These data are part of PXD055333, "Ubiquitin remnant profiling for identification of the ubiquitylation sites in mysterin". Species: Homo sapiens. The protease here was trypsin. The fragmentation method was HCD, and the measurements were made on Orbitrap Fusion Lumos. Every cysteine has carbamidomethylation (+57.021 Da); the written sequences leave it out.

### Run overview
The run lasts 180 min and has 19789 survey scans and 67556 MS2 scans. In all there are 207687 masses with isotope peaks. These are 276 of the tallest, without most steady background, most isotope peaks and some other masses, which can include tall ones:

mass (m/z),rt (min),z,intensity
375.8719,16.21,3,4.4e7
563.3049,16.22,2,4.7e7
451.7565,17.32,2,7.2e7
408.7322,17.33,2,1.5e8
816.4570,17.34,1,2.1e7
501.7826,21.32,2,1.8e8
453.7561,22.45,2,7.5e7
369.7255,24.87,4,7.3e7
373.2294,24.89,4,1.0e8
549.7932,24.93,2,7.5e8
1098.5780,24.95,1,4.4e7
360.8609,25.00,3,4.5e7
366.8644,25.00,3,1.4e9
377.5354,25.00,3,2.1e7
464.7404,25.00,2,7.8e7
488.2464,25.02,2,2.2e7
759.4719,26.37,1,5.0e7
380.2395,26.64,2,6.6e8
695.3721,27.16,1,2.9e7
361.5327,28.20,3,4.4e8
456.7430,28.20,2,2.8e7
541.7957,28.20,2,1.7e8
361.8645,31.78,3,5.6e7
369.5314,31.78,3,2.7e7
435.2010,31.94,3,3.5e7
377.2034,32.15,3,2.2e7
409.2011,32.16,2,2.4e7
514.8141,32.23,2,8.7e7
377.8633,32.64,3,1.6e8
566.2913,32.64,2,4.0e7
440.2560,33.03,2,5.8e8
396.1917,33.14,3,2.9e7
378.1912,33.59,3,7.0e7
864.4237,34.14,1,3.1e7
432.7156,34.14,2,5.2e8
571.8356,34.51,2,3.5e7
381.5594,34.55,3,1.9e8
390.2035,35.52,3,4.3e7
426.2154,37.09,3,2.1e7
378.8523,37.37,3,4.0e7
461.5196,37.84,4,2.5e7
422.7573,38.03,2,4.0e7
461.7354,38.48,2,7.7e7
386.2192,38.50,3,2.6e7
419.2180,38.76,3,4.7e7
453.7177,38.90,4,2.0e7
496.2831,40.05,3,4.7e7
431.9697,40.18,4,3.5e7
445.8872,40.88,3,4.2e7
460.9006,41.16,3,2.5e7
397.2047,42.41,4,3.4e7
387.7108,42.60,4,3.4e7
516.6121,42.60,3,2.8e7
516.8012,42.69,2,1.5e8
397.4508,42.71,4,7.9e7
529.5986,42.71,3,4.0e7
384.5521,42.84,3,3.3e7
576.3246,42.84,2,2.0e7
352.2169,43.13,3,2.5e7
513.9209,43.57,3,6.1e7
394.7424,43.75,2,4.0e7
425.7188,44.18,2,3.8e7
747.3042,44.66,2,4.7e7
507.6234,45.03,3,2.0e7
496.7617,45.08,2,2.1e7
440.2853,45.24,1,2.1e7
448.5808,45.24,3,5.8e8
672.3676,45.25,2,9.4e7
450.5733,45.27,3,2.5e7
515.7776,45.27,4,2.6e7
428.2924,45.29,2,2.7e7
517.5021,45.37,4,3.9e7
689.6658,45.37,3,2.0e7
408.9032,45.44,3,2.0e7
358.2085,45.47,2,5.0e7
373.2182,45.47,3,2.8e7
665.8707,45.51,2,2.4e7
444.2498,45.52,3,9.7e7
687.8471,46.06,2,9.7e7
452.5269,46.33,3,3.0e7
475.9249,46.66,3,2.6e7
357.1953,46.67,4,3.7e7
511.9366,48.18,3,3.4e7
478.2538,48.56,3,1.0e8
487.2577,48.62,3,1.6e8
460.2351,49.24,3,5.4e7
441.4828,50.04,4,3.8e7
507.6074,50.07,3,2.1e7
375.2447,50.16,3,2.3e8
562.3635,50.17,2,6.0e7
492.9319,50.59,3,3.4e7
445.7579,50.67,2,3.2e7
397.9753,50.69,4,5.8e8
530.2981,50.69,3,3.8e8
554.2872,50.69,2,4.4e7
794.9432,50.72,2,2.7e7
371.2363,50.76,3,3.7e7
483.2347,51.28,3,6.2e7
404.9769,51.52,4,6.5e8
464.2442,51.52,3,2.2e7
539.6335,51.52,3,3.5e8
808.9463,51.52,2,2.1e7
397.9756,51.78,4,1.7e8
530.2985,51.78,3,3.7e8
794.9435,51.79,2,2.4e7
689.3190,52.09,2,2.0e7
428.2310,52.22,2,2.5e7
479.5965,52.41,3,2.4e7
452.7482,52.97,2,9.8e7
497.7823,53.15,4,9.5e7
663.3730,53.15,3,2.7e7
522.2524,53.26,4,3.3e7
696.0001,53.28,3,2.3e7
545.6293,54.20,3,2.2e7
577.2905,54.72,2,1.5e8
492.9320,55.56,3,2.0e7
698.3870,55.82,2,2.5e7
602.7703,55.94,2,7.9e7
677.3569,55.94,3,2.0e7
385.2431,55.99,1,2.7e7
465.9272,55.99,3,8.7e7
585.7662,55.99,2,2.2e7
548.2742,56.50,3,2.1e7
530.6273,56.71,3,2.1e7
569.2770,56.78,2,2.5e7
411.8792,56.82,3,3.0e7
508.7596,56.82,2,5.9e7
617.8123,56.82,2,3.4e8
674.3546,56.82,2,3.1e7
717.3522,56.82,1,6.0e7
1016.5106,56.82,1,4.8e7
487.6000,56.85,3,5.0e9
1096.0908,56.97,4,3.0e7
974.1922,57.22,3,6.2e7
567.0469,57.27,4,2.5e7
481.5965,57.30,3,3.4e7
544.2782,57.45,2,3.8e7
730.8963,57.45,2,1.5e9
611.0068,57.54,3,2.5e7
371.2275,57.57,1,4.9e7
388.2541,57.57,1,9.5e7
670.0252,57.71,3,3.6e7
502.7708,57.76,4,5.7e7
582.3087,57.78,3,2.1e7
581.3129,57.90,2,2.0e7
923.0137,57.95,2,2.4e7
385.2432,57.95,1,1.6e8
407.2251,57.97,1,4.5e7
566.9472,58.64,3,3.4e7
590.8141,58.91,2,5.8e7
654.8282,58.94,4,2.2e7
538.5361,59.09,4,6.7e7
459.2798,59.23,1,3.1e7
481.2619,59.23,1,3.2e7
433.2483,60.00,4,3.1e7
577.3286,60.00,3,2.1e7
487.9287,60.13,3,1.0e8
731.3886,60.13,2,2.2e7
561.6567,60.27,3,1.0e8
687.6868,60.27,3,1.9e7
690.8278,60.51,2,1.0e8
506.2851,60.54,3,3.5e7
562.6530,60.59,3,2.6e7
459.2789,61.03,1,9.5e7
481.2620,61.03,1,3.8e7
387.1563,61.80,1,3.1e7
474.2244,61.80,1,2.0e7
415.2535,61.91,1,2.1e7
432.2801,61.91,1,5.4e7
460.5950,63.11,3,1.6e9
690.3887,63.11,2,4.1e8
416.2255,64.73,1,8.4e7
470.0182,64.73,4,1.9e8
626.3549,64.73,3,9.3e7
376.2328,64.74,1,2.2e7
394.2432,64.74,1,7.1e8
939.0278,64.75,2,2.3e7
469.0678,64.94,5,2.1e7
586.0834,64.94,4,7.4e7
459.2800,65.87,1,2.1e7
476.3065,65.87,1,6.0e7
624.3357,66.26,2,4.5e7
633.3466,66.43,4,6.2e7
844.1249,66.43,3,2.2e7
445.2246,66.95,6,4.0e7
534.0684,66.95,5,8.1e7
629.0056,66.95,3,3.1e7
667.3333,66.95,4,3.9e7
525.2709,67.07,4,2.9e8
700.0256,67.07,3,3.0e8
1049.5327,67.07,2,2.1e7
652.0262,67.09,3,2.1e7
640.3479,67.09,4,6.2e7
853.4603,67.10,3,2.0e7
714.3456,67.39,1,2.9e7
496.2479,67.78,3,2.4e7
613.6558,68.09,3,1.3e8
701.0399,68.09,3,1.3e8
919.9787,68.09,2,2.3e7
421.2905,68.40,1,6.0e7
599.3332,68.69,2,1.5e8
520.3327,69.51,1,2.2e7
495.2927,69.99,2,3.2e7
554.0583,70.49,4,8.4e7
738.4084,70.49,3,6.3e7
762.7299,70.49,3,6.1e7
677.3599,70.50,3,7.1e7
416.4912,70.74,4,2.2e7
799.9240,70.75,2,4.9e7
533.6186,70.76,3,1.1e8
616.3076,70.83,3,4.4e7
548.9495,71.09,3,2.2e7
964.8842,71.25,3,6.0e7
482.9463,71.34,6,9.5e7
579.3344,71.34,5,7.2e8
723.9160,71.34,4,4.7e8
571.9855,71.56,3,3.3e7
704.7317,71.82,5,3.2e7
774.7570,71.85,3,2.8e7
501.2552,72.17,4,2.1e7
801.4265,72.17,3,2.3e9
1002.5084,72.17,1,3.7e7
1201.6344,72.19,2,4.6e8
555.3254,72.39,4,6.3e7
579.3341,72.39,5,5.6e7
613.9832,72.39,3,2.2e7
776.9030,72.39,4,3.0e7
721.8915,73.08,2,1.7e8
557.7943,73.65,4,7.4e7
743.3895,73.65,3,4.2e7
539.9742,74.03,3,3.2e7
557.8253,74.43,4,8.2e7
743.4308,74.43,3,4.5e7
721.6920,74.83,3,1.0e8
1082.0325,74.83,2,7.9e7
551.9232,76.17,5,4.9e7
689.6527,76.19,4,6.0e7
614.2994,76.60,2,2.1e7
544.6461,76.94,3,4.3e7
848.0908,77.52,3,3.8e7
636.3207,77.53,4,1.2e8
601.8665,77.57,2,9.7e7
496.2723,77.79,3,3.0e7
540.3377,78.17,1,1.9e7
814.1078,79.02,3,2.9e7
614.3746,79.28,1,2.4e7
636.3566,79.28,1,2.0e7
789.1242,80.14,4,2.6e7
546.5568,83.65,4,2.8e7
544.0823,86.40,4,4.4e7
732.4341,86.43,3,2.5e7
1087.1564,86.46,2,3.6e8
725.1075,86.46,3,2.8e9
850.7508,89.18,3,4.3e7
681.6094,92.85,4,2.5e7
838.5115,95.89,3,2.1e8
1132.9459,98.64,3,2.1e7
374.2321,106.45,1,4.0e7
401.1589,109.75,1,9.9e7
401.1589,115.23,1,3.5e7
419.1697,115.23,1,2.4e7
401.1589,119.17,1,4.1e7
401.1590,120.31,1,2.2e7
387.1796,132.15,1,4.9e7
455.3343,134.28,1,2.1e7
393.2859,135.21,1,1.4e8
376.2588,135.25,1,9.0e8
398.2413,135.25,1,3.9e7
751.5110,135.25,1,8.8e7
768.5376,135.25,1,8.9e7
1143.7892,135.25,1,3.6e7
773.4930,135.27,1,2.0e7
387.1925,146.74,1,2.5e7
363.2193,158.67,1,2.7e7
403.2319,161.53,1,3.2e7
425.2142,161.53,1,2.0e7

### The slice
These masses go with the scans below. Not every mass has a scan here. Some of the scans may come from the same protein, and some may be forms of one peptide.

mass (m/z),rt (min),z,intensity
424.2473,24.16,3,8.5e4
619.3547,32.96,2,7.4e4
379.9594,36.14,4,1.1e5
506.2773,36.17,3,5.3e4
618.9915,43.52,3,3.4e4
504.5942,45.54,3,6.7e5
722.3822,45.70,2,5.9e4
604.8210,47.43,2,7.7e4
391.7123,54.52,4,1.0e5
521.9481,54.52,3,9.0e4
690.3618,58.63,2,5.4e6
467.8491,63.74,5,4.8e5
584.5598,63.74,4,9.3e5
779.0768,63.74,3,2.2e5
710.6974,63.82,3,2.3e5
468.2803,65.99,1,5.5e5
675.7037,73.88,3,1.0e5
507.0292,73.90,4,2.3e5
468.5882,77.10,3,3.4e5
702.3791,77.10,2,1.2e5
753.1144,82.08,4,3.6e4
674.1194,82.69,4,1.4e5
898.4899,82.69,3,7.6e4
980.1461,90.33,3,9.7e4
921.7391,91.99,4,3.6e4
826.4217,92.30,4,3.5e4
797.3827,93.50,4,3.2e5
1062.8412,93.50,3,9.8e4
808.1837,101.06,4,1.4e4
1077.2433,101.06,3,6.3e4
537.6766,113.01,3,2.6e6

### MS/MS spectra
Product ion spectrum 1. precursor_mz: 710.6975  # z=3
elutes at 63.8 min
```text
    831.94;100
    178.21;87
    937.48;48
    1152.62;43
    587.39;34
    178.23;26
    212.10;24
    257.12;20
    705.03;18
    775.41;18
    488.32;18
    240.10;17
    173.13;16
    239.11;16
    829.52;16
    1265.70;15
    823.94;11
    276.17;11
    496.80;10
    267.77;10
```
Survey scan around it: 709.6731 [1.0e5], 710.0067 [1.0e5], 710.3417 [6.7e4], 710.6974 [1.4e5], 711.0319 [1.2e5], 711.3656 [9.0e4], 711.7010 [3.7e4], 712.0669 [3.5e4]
Proposed sequence: QQPNPGNELCYK(+114.04)VIVTR
Assignment confidence: confident, 99%
Peak labels:
212.10 → PN internal
239.11 → b2-H2O
240.10 → b2-NH3
257.12 → b2
276.17 → y2
488.32 → y4
496.80 → y7++
587.39 → y5
829.52 → y6
831.94 → y13++
937.48 → y15++
1152.62 → y8
1265.70 → y9

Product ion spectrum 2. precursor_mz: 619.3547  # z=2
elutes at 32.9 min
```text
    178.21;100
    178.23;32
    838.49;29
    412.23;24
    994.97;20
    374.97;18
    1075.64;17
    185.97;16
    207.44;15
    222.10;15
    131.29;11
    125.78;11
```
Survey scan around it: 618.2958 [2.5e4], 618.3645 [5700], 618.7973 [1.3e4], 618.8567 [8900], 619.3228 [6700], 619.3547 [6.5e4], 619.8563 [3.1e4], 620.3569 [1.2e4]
Proposed sequence: IATNALK(+114.04)GHAK
Assignment confidence: tentative, 60%
Peak labels:
412.23 → y4
838.49 → y7

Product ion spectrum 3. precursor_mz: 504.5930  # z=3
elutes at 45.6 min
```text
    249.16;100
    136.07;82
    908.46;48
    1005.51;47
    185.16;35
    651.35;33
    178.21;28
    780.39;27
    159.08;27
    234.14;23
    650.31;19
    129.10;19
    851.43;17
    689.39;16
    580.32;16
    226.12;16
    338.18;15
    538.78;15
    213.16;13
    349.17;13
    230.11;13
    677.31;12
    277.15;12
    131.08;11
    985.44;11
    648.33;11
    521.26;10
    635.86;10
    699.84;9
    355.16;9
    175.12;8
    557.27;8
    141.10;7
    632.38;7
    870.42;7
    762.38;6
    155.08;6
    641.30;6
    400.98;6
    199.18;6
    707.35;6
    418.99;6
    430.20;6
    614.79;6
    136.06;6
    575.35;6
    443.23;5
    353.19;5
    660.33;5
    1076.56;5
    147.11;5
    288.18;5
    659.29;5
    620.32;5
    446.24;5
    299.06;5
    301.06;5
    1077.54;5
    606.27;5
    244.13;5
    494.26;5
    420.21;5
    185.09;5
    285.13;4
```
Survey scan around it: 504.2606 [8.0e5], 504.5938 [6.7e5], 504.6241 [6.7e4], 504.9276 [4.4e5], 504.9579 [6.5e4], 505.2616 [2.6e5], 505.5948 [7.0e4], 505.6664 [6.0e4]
Proposed sequence: no peptide assigned

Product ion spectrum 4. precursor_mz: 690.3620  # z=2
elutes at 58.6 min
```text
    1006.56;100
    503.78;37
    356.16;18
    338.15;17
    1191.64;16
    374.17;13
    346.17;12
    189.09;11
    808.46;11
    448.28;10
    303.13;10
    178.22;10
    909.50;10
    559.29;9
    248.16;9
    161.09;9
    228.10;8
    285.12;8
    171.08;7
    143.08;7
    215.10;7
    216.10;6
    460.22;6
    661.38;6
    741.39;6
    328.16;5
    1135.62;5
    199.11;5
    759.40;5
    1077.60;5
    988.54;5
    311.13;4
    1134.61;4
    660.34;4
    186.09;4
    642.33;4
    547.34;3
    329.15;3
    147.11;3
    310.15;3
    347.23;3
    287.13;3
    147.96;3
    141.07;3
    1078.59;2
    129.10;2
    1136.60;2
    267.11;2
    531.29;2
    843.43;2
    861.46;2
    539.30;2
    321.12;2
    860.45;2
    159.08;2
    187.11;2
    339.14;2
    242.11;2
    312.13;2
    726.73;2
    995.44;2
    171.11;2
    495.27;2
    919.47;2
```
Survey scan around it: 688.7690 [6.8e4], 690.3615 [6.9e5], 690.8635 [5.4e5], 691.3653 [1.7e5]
Proposed sequence: STGGAPTFNVTVTK
Assignment confidence: confident, 99%
Peak labels:
129.10 → y1-H2O
141.07 → TG-H2O internal
147.11 → y1
159.08 → TG internal
161.09 → a2
171.08 → b2-H2O
171.11 → PT-CO internal
186.09 → GGA internal
189.09 → b2
199.11 → PT internal
216.10 → TGG internal
228.10 → b3-H2O
248.16 → y2
285.12 → b4-H2O
287.13 → TGGA internal
303.13 → b4
346.17 → a5
347.23 → y3
356.16 → b5-H2O
374.17 → b5
448.28 → y4
460.22 → PTFN internal
503.78 → y9++
539.30 → y10++
547.34 → y5
559.29 → PTFNV internal
660.34 → PTFNVT internal
661.38 → y6
808.46 → y7
909.50 → y8
988.54 → y9-H2O
1006.56 → y9
1077.60 → y10
1134.61 → y11
1135.62 → y11 isotope
1191.64 → y12

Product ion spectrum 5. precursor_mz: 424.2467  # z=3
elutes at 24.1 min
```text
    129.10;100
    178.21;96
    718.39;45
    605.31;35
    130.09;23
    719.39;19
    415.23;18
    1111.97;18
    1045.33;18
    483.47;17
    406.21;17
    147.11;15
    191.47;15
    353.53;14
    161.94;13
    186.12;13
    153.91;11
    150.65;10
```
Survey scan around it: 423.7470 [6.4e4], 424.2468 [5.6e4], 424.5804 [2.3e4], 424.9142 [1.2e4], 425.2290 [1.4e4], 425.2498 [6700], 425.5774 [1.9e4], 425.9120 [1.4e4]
Proposed sequence: no peptide assigned

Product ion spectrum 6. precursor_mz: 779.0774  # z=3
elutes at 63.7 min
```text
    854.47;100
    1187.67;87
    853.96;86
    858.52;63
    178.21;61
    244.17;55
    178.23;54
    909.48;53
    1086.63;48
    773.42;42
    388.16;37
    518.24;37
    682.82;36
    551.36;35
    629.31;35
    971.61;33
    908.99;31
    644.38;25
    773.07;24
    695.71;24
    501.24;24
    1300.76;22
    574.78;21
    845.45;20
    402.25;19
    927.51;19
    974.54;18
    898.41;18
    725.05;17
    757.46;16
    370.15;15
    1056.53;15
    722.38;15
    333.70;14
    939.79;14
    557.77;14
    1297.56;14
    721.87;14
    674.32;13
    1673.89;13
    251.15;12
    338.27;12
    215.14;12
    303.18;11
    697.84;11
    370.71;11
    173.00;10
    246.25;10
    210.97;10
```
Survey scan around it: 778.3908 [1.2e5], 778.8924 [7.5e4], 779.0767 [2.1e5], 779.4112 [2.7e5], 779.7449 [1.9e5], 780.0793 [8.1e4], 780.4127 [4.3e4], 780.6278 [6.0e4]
Proposed sequence: YSHLQPGDHLTDITLK(+114.04)VAGR
Assignment confidence: confident, 99%
Peak labels:
215.14 → LT internal
251.15 → HL internal
303.18 → y3
370.15 → b3-H2O
388.16 → b3
402.25 → y4
501.24 → b4
518.24 → b9++
574.78 → b10++
629.31 → b5
644.38 → y5
682.82 → b12++
695.71 → y18+++
757.46 → y6
773.07 → prec-H2O+++
845.45 → y15-NH3++
853.96 → y15++
854.47 → y15++ isotope
858.52 → y7
898.41 → b8
908.99 → y16-H2O++
909.48 → y16-NH3++
971.61 → y8
974.54 → y17++
1086.63 → y9
1187.67 → y10
1300.76 → y11

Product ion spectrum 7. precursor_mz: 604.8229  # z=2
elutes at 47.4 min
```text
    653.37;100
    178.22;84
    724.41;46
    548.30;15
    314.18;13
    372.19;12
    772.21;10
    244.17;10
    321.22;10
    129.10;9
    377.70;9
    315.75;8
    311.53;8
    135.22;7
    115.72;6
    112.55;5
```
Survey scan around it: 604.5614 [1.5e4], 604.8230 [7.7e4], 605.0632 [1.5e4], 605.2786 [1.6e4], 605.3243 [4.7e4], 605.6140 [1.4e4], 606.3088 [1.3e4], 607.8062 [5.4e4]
Proposed sequence: (+42.01)-AEK(+114.04)APPGLNR
Assignment confidence: leaning, 70%
Peak labels:
314.18 → K(+114.04)A internal
372.19 → EK(+114.04) internal
548.30 → y9++
653.37 → y6
724.41 → y7

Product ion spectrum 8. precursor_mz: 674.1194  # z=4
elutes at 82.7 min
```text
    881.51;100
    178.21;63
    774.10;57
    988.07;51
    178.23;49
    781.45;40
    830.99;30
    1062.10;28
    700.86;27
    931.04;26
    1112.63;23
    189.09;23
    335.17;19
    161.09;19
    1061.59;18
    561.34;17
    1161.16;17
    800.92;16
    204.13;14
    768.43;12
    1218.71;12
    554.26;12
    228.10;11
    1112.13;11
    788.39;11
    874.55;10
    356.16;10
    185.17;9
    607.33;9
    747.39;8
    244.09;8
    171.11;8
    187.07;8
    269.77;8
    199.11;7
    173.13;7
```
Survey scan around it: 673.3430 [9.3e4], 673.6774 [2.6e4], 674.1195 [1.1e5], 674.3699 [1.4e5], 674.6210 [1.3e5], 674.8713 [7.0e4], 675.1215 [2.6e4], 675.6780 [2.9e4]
Proposed sequence: STGGAPTFNVTVTK(+114.04)TDKTLVLLMGK
Assignment confidence: fairly confident, 90%
Other candidates: STGGAPTFNVTVTKTDK(+114.04)TLVLLMGK - doubtful, 10%
Localization is not certain.
Peak labels for the first candidate:
161.09 → a2
171.11 → PT-CO internal
189.09 → b2
199.11 → PT internal
204.13 → y2
228.10 → b3-H2O
335.17 → y3
356.16 → b5-H2O
554.26 → b7-H2O
561.34 → y5
774.10 → y20+++
781.45 → y13++
830.99 → y14++
874.55 → y8
881.51 → y15++
931.04 → y16++
988.07 → y17++
1061.59 → y18++
1112.13 → y19++
1112.63 → y19++ isotope
1218.71 → y11

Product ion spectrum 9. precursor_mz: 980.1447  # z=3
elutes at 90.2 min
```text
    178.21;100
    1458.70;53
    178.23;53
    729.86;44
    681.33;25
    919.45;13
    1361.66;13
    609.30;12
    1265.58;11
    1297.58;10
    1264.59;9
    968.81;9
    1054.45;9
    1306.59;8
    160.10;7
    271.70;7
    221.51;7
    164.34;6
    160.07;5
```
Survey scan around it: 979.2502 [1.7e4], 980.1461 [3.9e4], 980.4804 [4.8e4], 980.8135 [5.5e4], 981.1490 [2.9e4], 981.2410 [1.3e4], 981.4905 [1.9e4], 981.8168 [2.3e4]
Proposed sequence: AFTELFQVACAK(+114.04)PPPLGLCDYPSSR
Assignment confidence: tentative, 60%
Peak labels:
609.30 → y5
681.33 → y12++
729.86 → y13++
919.45 → b8-NH3
1054.45 → y9
1264.59 → y11
1265.58 → y11 isotope
1361.66 → y12
1458.70 → y13

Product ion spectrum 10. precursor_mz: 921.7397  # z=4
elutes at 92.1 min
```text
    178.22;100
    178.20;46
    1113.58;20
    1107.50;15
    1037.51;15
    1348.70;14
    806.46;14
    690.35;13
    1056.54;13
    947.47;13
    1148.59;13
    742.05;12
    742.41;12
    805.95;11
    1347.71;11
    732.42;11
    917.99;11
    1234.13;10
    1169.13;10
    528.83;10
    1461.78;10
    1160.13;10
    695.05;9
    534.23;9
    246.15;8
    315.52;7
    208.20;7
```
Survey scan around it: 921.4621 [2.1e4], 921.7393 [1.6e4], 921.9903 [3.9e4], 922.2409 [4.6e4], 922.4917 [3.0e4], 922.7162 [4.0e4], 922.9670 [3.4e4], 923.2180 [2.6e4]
Proposed sequence: KLSQERPGVLLNQFPCENLLTVK(+114.04)DCLASIAR
Assignment confidence: tentative, 60%
Peak labels:
246.15 → y2
732.42 → b13++
742.05 → b19+++
742.41 → b6
805.95 → b14++
806.46 → b14++ isotope
1037.51 → y17++
1056.54 → b26+++
1160.13 → b20-H2O++
1169.13 → b20++
1347.71 → y11

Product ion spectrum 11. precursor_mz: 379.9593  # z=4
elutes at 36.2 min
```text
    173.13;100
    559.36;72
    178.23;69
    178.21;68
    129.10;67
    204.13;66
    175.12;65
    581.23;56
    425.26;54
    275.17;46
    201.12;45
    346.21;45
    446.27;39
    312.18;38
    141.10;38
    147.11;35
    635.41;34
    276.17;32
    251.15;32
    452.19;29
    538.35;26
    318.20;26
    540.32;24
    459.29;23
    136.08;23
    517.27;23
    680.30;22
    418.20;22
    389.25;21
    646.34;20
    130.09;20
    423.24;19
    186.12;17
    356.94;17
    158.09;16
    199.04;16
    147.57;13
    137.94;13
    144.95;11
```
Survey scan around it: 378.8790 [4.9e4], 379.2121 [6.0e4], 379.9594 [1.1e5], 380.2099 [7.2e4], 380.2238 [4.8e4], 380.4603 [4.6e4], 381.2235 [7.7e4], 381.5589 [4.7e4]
Proposed sequence: LHQCK(+114.04)TPIIHR
Assignment confidence: confident, 99%
Peak labels:
158.09 → y1-NH3
175.12 → y1
251.15 → b2
312.18 → y2
318.20 → y5++
425.26 → y3
538.35 → y4
635.41 → y5

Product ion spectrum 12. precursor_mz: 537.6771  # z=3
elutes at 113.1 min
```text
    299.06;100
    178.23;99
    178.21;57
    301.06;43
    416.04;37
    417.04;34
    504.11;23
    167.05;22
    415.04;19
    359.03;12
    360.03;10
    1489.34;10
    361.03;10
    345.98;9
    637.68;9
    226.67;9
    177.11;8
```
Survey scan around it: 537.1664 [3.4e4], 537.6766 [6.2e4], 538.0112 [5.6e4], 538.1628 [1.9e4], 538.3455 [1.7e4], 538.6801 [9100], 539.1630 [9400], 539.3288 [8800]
Proposed sequence: unidentified

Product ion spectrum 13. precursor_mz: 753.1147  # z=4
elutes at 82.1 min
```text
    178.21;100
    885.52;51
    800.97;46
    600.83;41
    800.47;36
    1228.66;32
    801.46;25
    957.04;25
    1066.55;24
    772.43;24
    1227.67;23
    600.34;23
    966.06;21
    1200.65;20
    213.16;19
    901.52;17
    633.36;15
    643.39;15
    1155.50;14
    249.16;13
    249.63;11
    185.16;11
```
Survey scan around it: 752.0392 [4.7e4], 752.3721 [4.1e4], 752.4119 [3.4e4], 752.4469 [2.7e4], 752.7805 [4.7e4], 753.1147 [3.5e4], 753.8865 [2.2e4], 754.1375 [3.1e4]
Proposed sequence: unassigned

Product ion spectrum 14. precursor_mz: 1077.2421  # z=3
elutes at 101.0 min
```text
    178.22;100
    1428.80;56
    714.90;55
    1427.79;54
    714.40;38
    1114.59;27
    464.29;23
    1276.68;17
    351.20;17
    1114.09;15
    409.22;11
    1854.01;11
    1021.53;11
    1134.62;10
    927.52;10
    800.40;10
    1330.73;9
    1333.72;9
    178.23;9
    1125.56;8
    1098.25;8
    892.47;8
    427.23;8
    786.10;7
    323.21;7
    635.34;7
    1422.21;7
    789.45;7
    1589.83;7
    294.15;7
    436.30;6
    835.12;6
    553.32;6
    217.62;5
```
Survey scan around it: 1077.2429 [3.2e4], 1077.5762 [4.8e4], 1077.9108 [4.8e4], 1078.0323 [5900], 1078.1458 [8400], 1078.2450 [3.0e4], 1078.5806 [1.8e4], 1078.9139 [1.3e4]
Proposed sequence: (+42.01)-ATPGPVIPEVPFEPSK(+114.04)PPVIEGLSPTVYR
Assignment confidence: fairly confident, 90%
Peak labels:
294.15 → b3-H2O
351.20 → PGPV internal
409.22 → PSK(+114.04)-H2O internal
427.23 → PSK(+114.04) internal
464.29 → PGPVI internal
635.34 → y5
714.40 → y13++
714.90 → y13++ isotope
800.40 → PFEPSK(+114.04) internal
892.47 → y8
927.52 → y16++
1021.53 → y9
1114.09 → y19++
1114.59 → y19++ isotope
1134.62 → y10
1276.68 → y22++
1330.73 → y12
1427.79 → y13
1428.80 → y13 isotope
1854.01 → y16

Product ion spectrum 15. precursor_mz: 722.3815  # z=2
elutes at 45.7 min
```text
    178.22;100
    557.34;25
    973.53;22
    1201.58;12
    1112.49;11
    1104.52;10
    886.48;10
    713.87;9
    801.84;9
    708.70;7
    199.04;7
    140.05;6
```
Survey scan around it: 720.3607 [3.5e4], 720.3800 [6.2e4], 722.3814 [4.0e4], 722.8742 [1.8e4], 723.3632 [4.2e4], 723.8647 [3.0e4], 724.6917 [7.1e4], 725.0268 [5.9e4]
Proposed sequence: NNK(+114.04)SDTLPLATR
Assignment confidence: fairly confident, 90%
Peak labels:
557.34 → y5
713.87 → prec-NH3++
886.48 → y8
973.53 → y9

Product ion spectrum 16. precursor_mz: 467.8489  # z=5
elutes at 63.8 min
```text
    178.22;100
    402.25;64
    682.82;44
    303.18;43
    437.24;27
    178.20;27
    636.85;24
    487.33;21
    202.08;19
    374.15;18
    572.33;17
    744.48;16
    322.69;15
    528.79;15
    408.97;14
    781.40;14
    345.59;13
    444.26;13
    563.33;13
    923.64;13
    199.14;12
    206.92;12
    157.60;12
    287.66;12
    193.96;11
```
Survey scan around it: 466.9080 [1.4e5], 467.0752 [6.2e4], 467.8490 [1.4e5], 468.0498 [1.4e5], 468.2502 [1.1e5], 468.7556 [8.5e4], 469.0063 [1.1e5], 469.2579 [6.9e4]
Same neutral mass as scan 6, at another charge and at about the same time. Shared peaks include scan 6's b12++, y3 and y4.
Proposed sequence: YSHLQPGDHLTDITLK(+114.04)VAGR
Assignment confidence: tentative, 60%
Peak labels:
303.18 → y3
322.69 → y5++
402.25 → y4
682.82 → b12++

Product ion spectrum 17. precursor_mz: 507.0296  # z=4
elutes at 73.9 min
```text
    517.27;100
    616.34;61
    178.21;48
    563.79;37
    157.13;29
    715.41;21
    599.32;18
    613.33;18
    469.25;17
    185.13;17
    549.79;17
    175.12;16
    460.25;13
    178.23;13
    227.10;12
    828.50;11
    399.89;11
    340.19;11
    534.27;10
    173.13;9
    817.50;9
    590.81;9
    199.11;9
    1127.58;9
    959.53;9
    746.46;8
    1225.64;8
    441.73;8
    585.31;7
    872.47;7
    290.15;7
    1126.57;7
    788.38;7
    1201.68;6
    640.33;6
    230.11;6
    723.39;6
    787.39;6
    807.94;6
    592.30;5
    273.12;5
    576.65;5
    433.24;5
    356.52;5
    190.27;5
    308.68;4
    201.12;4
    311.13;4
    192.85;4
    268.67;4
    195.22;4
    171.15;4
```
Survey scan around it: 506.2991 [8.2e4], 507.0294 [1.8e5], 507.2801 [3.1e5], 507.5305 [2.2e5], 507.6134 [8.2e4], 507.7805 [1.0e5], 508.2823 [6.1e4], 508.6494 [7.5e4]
Proposed sequence: IAPELYHK(+114.04)MLVVGGIDR
Assignment confidence: confident, 99%
Peak labels:
157.13 → a2
175.12 → y1
185.13 → b2
199.11 → PE-CO internal
227.10 → PE internal
273.12 → y2-NH3
290.15 → y2
308.68 → y6++
340.19 → PEL internal
460.25 → y4
517.27 → y5
599.32 → y6-NH3
616.34 → y6
715.41 → y7
807.94 → y13++
828.50 → y8
872.47 → y14++
959.53 → y9
1201.68 → y10

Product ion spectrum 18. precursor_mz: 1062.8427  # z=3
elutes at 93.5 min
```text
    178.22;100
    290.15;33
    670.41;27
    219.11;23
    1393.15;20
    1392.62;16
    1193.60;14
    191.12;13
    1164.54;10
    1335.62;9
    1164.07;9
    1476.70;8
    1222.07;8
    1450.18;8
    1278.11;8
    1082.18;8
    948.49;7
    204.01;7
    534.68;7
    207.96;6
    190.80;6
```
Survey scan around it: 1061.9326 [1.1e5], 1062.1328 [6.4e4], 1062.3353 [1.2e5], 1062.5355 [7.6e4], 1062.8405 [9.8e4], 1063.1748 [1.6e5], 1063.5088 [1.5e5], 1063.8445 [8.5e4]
Proposed sequence: AFALNDLDDYEK(+114.04)HFTVMNYDPDVVLK
Assignment confidence: fairly confident, 90%
Peak labels:
191.12 → a2
219.11 → b2
290.15 → b3
670.41 → y6
948.49 → y8
1164.07 → y18++
1193.60 → y10
1278.11 → y20++
1335.62 → y21++
1392.62 → y22++

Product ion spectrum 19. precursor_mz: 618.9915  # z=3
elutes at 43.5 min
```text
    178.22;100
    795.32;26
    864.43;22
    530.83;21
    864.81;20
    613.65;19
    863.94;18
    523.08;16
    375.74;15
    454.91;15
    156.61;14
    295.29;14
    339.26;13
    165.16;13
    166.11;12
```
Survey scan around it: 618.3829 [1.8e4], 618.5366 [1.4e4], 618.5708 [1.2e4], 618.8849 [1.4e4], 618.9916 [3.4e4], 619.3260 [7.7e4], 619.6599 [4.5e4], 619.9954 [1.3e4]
Proposed sequence: KDEGSYDLGKK(+114.04)PIYK
Assignment confidence: doubtful, 20%
Other candidates: KDEGSYDLGK(+114.04)KPIYK - doubtful, 20%; KDEGSYDLGKKPIYK(+114.04) - doubtful, 15%
Localization is not certain.
Peak labels for the first candidate:
530.83 → y8++
795.32 → b7
863.94 → y14++

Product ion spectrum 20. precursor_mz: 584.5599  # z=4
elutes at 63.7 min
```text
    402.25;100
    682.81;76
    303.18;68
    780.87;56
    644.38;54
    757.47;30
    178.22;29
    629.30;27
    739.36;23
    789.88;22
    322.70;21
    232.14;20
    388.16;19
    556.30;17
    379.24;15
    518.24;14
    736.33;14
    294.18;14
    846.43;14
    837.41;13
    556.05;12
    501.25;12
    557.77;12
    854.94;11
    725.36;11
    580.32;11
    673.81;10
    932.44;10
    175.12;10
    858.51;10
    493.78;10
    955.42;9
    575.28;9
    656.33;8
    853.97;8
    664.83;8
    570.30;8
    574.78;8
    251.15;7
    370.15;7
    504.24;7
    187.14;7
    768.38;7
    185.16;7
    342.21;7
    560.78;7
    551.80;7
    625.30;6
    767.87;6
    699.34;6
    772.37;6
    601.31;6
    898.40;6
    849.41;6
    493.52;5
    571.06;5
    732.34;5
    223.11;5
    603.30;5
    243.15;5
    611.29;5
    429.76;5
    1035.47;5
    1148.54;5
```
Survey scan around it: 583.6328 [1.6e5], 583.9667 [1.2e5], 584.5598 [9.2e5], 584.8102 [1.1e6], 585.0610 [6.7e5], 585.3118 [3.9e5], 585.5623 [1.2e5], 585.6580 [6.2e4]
Same neutral mass as scan 6, at another charge and at about the same time. Recurring here: scan 6's b10++, b12++, y3, y4, y5, y6, y7 and y15++.
Proposed sequence: YSHLQPGDHLTDITLK(+114.04)VAGR
Assignment confidence: confident, 99%
Peak labels:
175.12 → y1
223.11 → a2
232.14 → y2
251.15 → HL internal
303.18 → y3
322.70 → y5++
342.21 → K(+114.04)V internal
370.15 → b3-H2O
379.24 → y6++
388.16 → b3
402.25 → y4
429.76 → y7++
501.25 → b4
518.24 → b9++
574.78 → b10++
575.28 → b10++ isotope
601.31 → a5
611.29 → b5-H2O
625.30 → b11++
629.30 → b5
644.38 → y5
673.81 → b12-H2O++
682.81 → b12++
739.36 → b13++
757.47 → y6
780.87 → b14-H2O++
789.88 → b14++
837.41 → b15-H2O++
846.43 → b15++
853.97 → y15++
858.51 → y7
898.40 → b8
1035.47 → b9
1148.54 → b10

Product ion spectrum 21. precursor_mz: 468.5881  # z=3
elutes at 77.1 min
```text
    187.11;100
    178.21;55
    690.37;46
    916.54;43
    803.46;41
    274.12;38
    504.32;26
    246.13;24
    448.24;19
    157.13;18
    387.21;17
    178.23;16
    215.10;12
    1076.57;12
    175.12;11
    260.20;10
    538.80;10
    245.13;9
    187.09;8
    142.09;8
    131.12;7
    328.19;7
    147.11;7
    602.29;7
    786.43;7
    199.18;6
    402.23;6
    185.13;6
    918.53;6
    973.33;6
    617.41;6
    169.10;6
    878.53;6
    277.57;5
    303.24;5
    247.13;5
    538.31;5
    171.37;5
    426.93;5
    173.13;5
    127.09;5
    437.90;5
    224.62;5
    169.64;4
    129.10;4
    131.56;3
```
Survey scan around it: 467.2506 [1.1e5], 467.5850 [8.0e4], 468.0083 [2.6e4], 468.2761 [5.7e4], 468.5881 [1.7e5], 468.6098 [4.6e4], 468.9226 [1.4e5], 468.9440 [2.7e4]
Proposed sequence: DVICLIK(+114.04)CLR
Assignment confidence: confident, 99%
Peak labels:
175.12 → y1
187.11 → a2
215.10 → b2
224.62 → y3++
246.13 → IC-CO internal
274.12 → IC internal
328.19 → b3
387.21 → ICL internal
402.23 → y5++
448.24 → y3
538.80 → y7++
690.37 → y4
786.43 → y5-NH3
803.46 → y5
916.54 → y6
1076.57 → y7

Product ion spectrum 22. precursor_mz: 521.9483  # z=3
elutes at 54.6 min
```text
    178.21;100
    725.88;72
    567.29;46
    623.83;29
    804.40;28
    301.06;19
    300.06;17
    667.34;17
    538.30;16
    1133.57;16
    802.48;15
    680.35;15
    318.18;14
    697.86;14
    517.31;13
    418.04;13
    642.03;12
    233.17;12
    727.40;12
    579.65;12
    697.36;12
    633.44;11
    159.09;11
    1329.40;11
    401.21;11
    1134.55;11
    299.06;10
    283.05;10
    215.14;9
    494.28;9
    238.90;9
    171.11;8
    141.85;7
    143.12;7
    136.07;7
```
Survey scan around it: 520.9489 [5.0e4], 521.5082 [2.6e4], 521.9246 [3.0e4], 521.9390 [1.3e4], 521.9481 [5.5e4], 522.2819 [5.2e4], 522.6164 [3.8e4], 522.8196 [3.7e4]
Proposed sequence: LGFISK(+114.04)HELYSR
Assignment confidence: confident, 99%
Peak labels:
136.07 → imm(Y)
143.12 → a2
171.11 → b2
318.18 → b3
538.30 → y4
567.29 → y8++
623.83 → y9++
667.34 → y5
697.36 → y10++
697.86 → y10++ isotope
725.88 → y11++
804.40 → y6
1133.57 → y8

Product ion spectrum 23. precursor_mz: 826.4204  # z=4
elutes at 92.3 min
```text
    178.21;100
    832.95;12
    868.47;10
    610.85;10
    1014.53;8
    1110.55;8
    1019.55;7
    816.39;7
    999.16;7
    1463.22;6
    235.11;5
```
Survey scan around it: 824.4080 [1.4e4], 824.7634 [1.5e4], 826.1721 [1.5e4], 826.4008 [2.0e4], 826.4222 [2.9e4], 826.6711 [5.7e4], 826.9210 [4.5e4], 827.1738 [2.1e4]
Proposed sequence: FSLLSQHDISFYEALESDPLHK(+114.04)ELLEK
Assignment confidence: tentative, 55%
Peak labels:
235.11 → b2
610.85 → y9++
832.95 → y13++
868.47 → y14++
1014.53 → y16++
1110.55 → b10-H2O

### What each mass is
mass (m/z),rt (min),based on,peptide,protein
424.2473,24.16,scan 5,unlabelled,-
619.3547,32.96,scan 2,IATNALK(+114.04)GHAK (uncertain),"PDE12, if the peptide is right"
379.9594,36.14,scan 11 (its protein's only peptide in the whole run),LHQCK(+114.04)TPIIHR,AAK1 (or a close relative) (rests on one peptide)
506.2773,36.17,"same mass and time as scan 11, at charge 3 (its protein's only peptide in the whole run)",LHQCK(+114.04)TPIIHR,AAK1 (or a close relative) (rests on one peptide)
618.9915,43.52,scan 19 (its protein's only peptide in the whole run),KDEGSYDLGKK(+114.04)PIYK (only a guess),"SDC4, if the peptide is right (rests on one peptide)"
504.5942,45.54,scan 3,unlabelled,-
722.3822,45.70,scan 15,NNK(+114.04)SDTLPLATR,PWP2
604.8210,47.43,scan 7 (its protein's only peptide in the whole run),(+42.01)-AEK(+114.04)APPGLNR (uncertain),"KCNB2, if the peptide is right (rests on one peptide)"
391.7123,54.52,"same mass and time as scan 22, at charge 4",LGFISK(+114.04)HELYSR,USO1
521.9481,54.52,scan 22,LGFISK(+114.04)HELYSR,USO1
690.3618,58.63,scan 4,STGGAPTFNVTVTK,PFN1
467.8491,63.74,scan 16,YSHLQPGDHLTDITLK(+114.04)VAGR (uncertain),"KARS1, if the peptide is right"
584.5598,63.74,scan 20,YSHLQPGDHLTDITLK(+114.04)VAGR,KARS1
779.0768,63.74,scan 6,YSHLQPGDHLTDITLK(+114.04)VAGR,KARS1
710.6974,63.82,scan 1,QQPNPGNELCYK(+114.04)VIVTR,TTLL12
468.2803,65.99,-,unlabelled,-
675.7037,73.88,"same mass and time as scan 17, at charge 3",IAPELYHK(+114.04)MLVVGGIDR,KARS1
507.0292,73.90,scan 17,IAPELYHK(+114.04)MLVVGGIDR,KARS1
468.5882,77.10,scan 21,DVICLIK(+114.04)CLR,NUP160
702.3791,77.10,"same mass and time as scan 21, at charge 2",DVICLIK(+114.04)CLR,NUP160
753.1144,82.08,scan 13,unlabelled,-
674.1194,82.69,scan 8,STGGAPTFNVTVTK(+114.04)TDKTLVLLMGK (site uncertain),PFN1
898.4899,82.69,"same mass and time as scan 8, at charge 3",STGGAPTFNVTVTK(+114.04)TDKTLVLLMGK (site uncertain),PFN1
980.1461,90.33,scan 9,AFTELFQVACAK(+114.04)PPPLGLCDYPSSR (uncertain),"TTLL12, if the peptide is right"
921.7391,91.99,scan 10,KLSQERPGVLLNQFPCENLLTVK(+114.04)DCLASIAR (uncertain),"TTLL12, if the peptide is right"
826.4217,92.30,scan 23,FSLLSQHDISFYEALESDPLHK(+114.04)ELLEK (uncertain),"PDE12, if the peptide is right"
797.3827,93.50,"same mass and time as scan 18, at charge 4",AFALNDLDDYEK(+114.04)HFTVMNYDPDVVLK,TTLL12
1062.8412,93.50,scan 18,AFALNDLDDYEK(+114.04)HFTVMNYDPDVVLK,TTLL12
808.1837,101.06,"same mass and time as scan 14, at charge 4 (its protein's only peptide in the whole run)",(+42.01)-ATPGPVIPEVPFEPSK(+114.04)PPVIEGLSPTVYR,HIGD2A (rests on one peptide)
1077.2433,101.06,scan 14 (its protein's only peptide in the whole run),(+42.01)-ATPGPVIPEVPFEPSK(+114.04)PPVIEGLSPTVYR,HIGD2A (rests on one peptide)
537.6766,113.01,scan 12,unlabelled,-

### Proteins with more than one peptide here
- Scans 1 and 18: 2 peptides of Tubulin--tyrosine ligase-like protein 12 (TTLL12, Q14166). These scans cover residues 89-105 and 499-524 of its 644 residues. Scans 9 and 10 may belong here too.
- Scans 4 and 8: 2 peptides of Profilin-1 (PFN1, P07737). These scans cover residues 92-116 of its 140 residues.
- Scans 6, 17 and 20: 2 peptides of Lysine--tRNA ligase (KARS1, Q15046). These scans cover residues 112-131 and 298-314 of its 597 residues. Scan 16 may belong here too.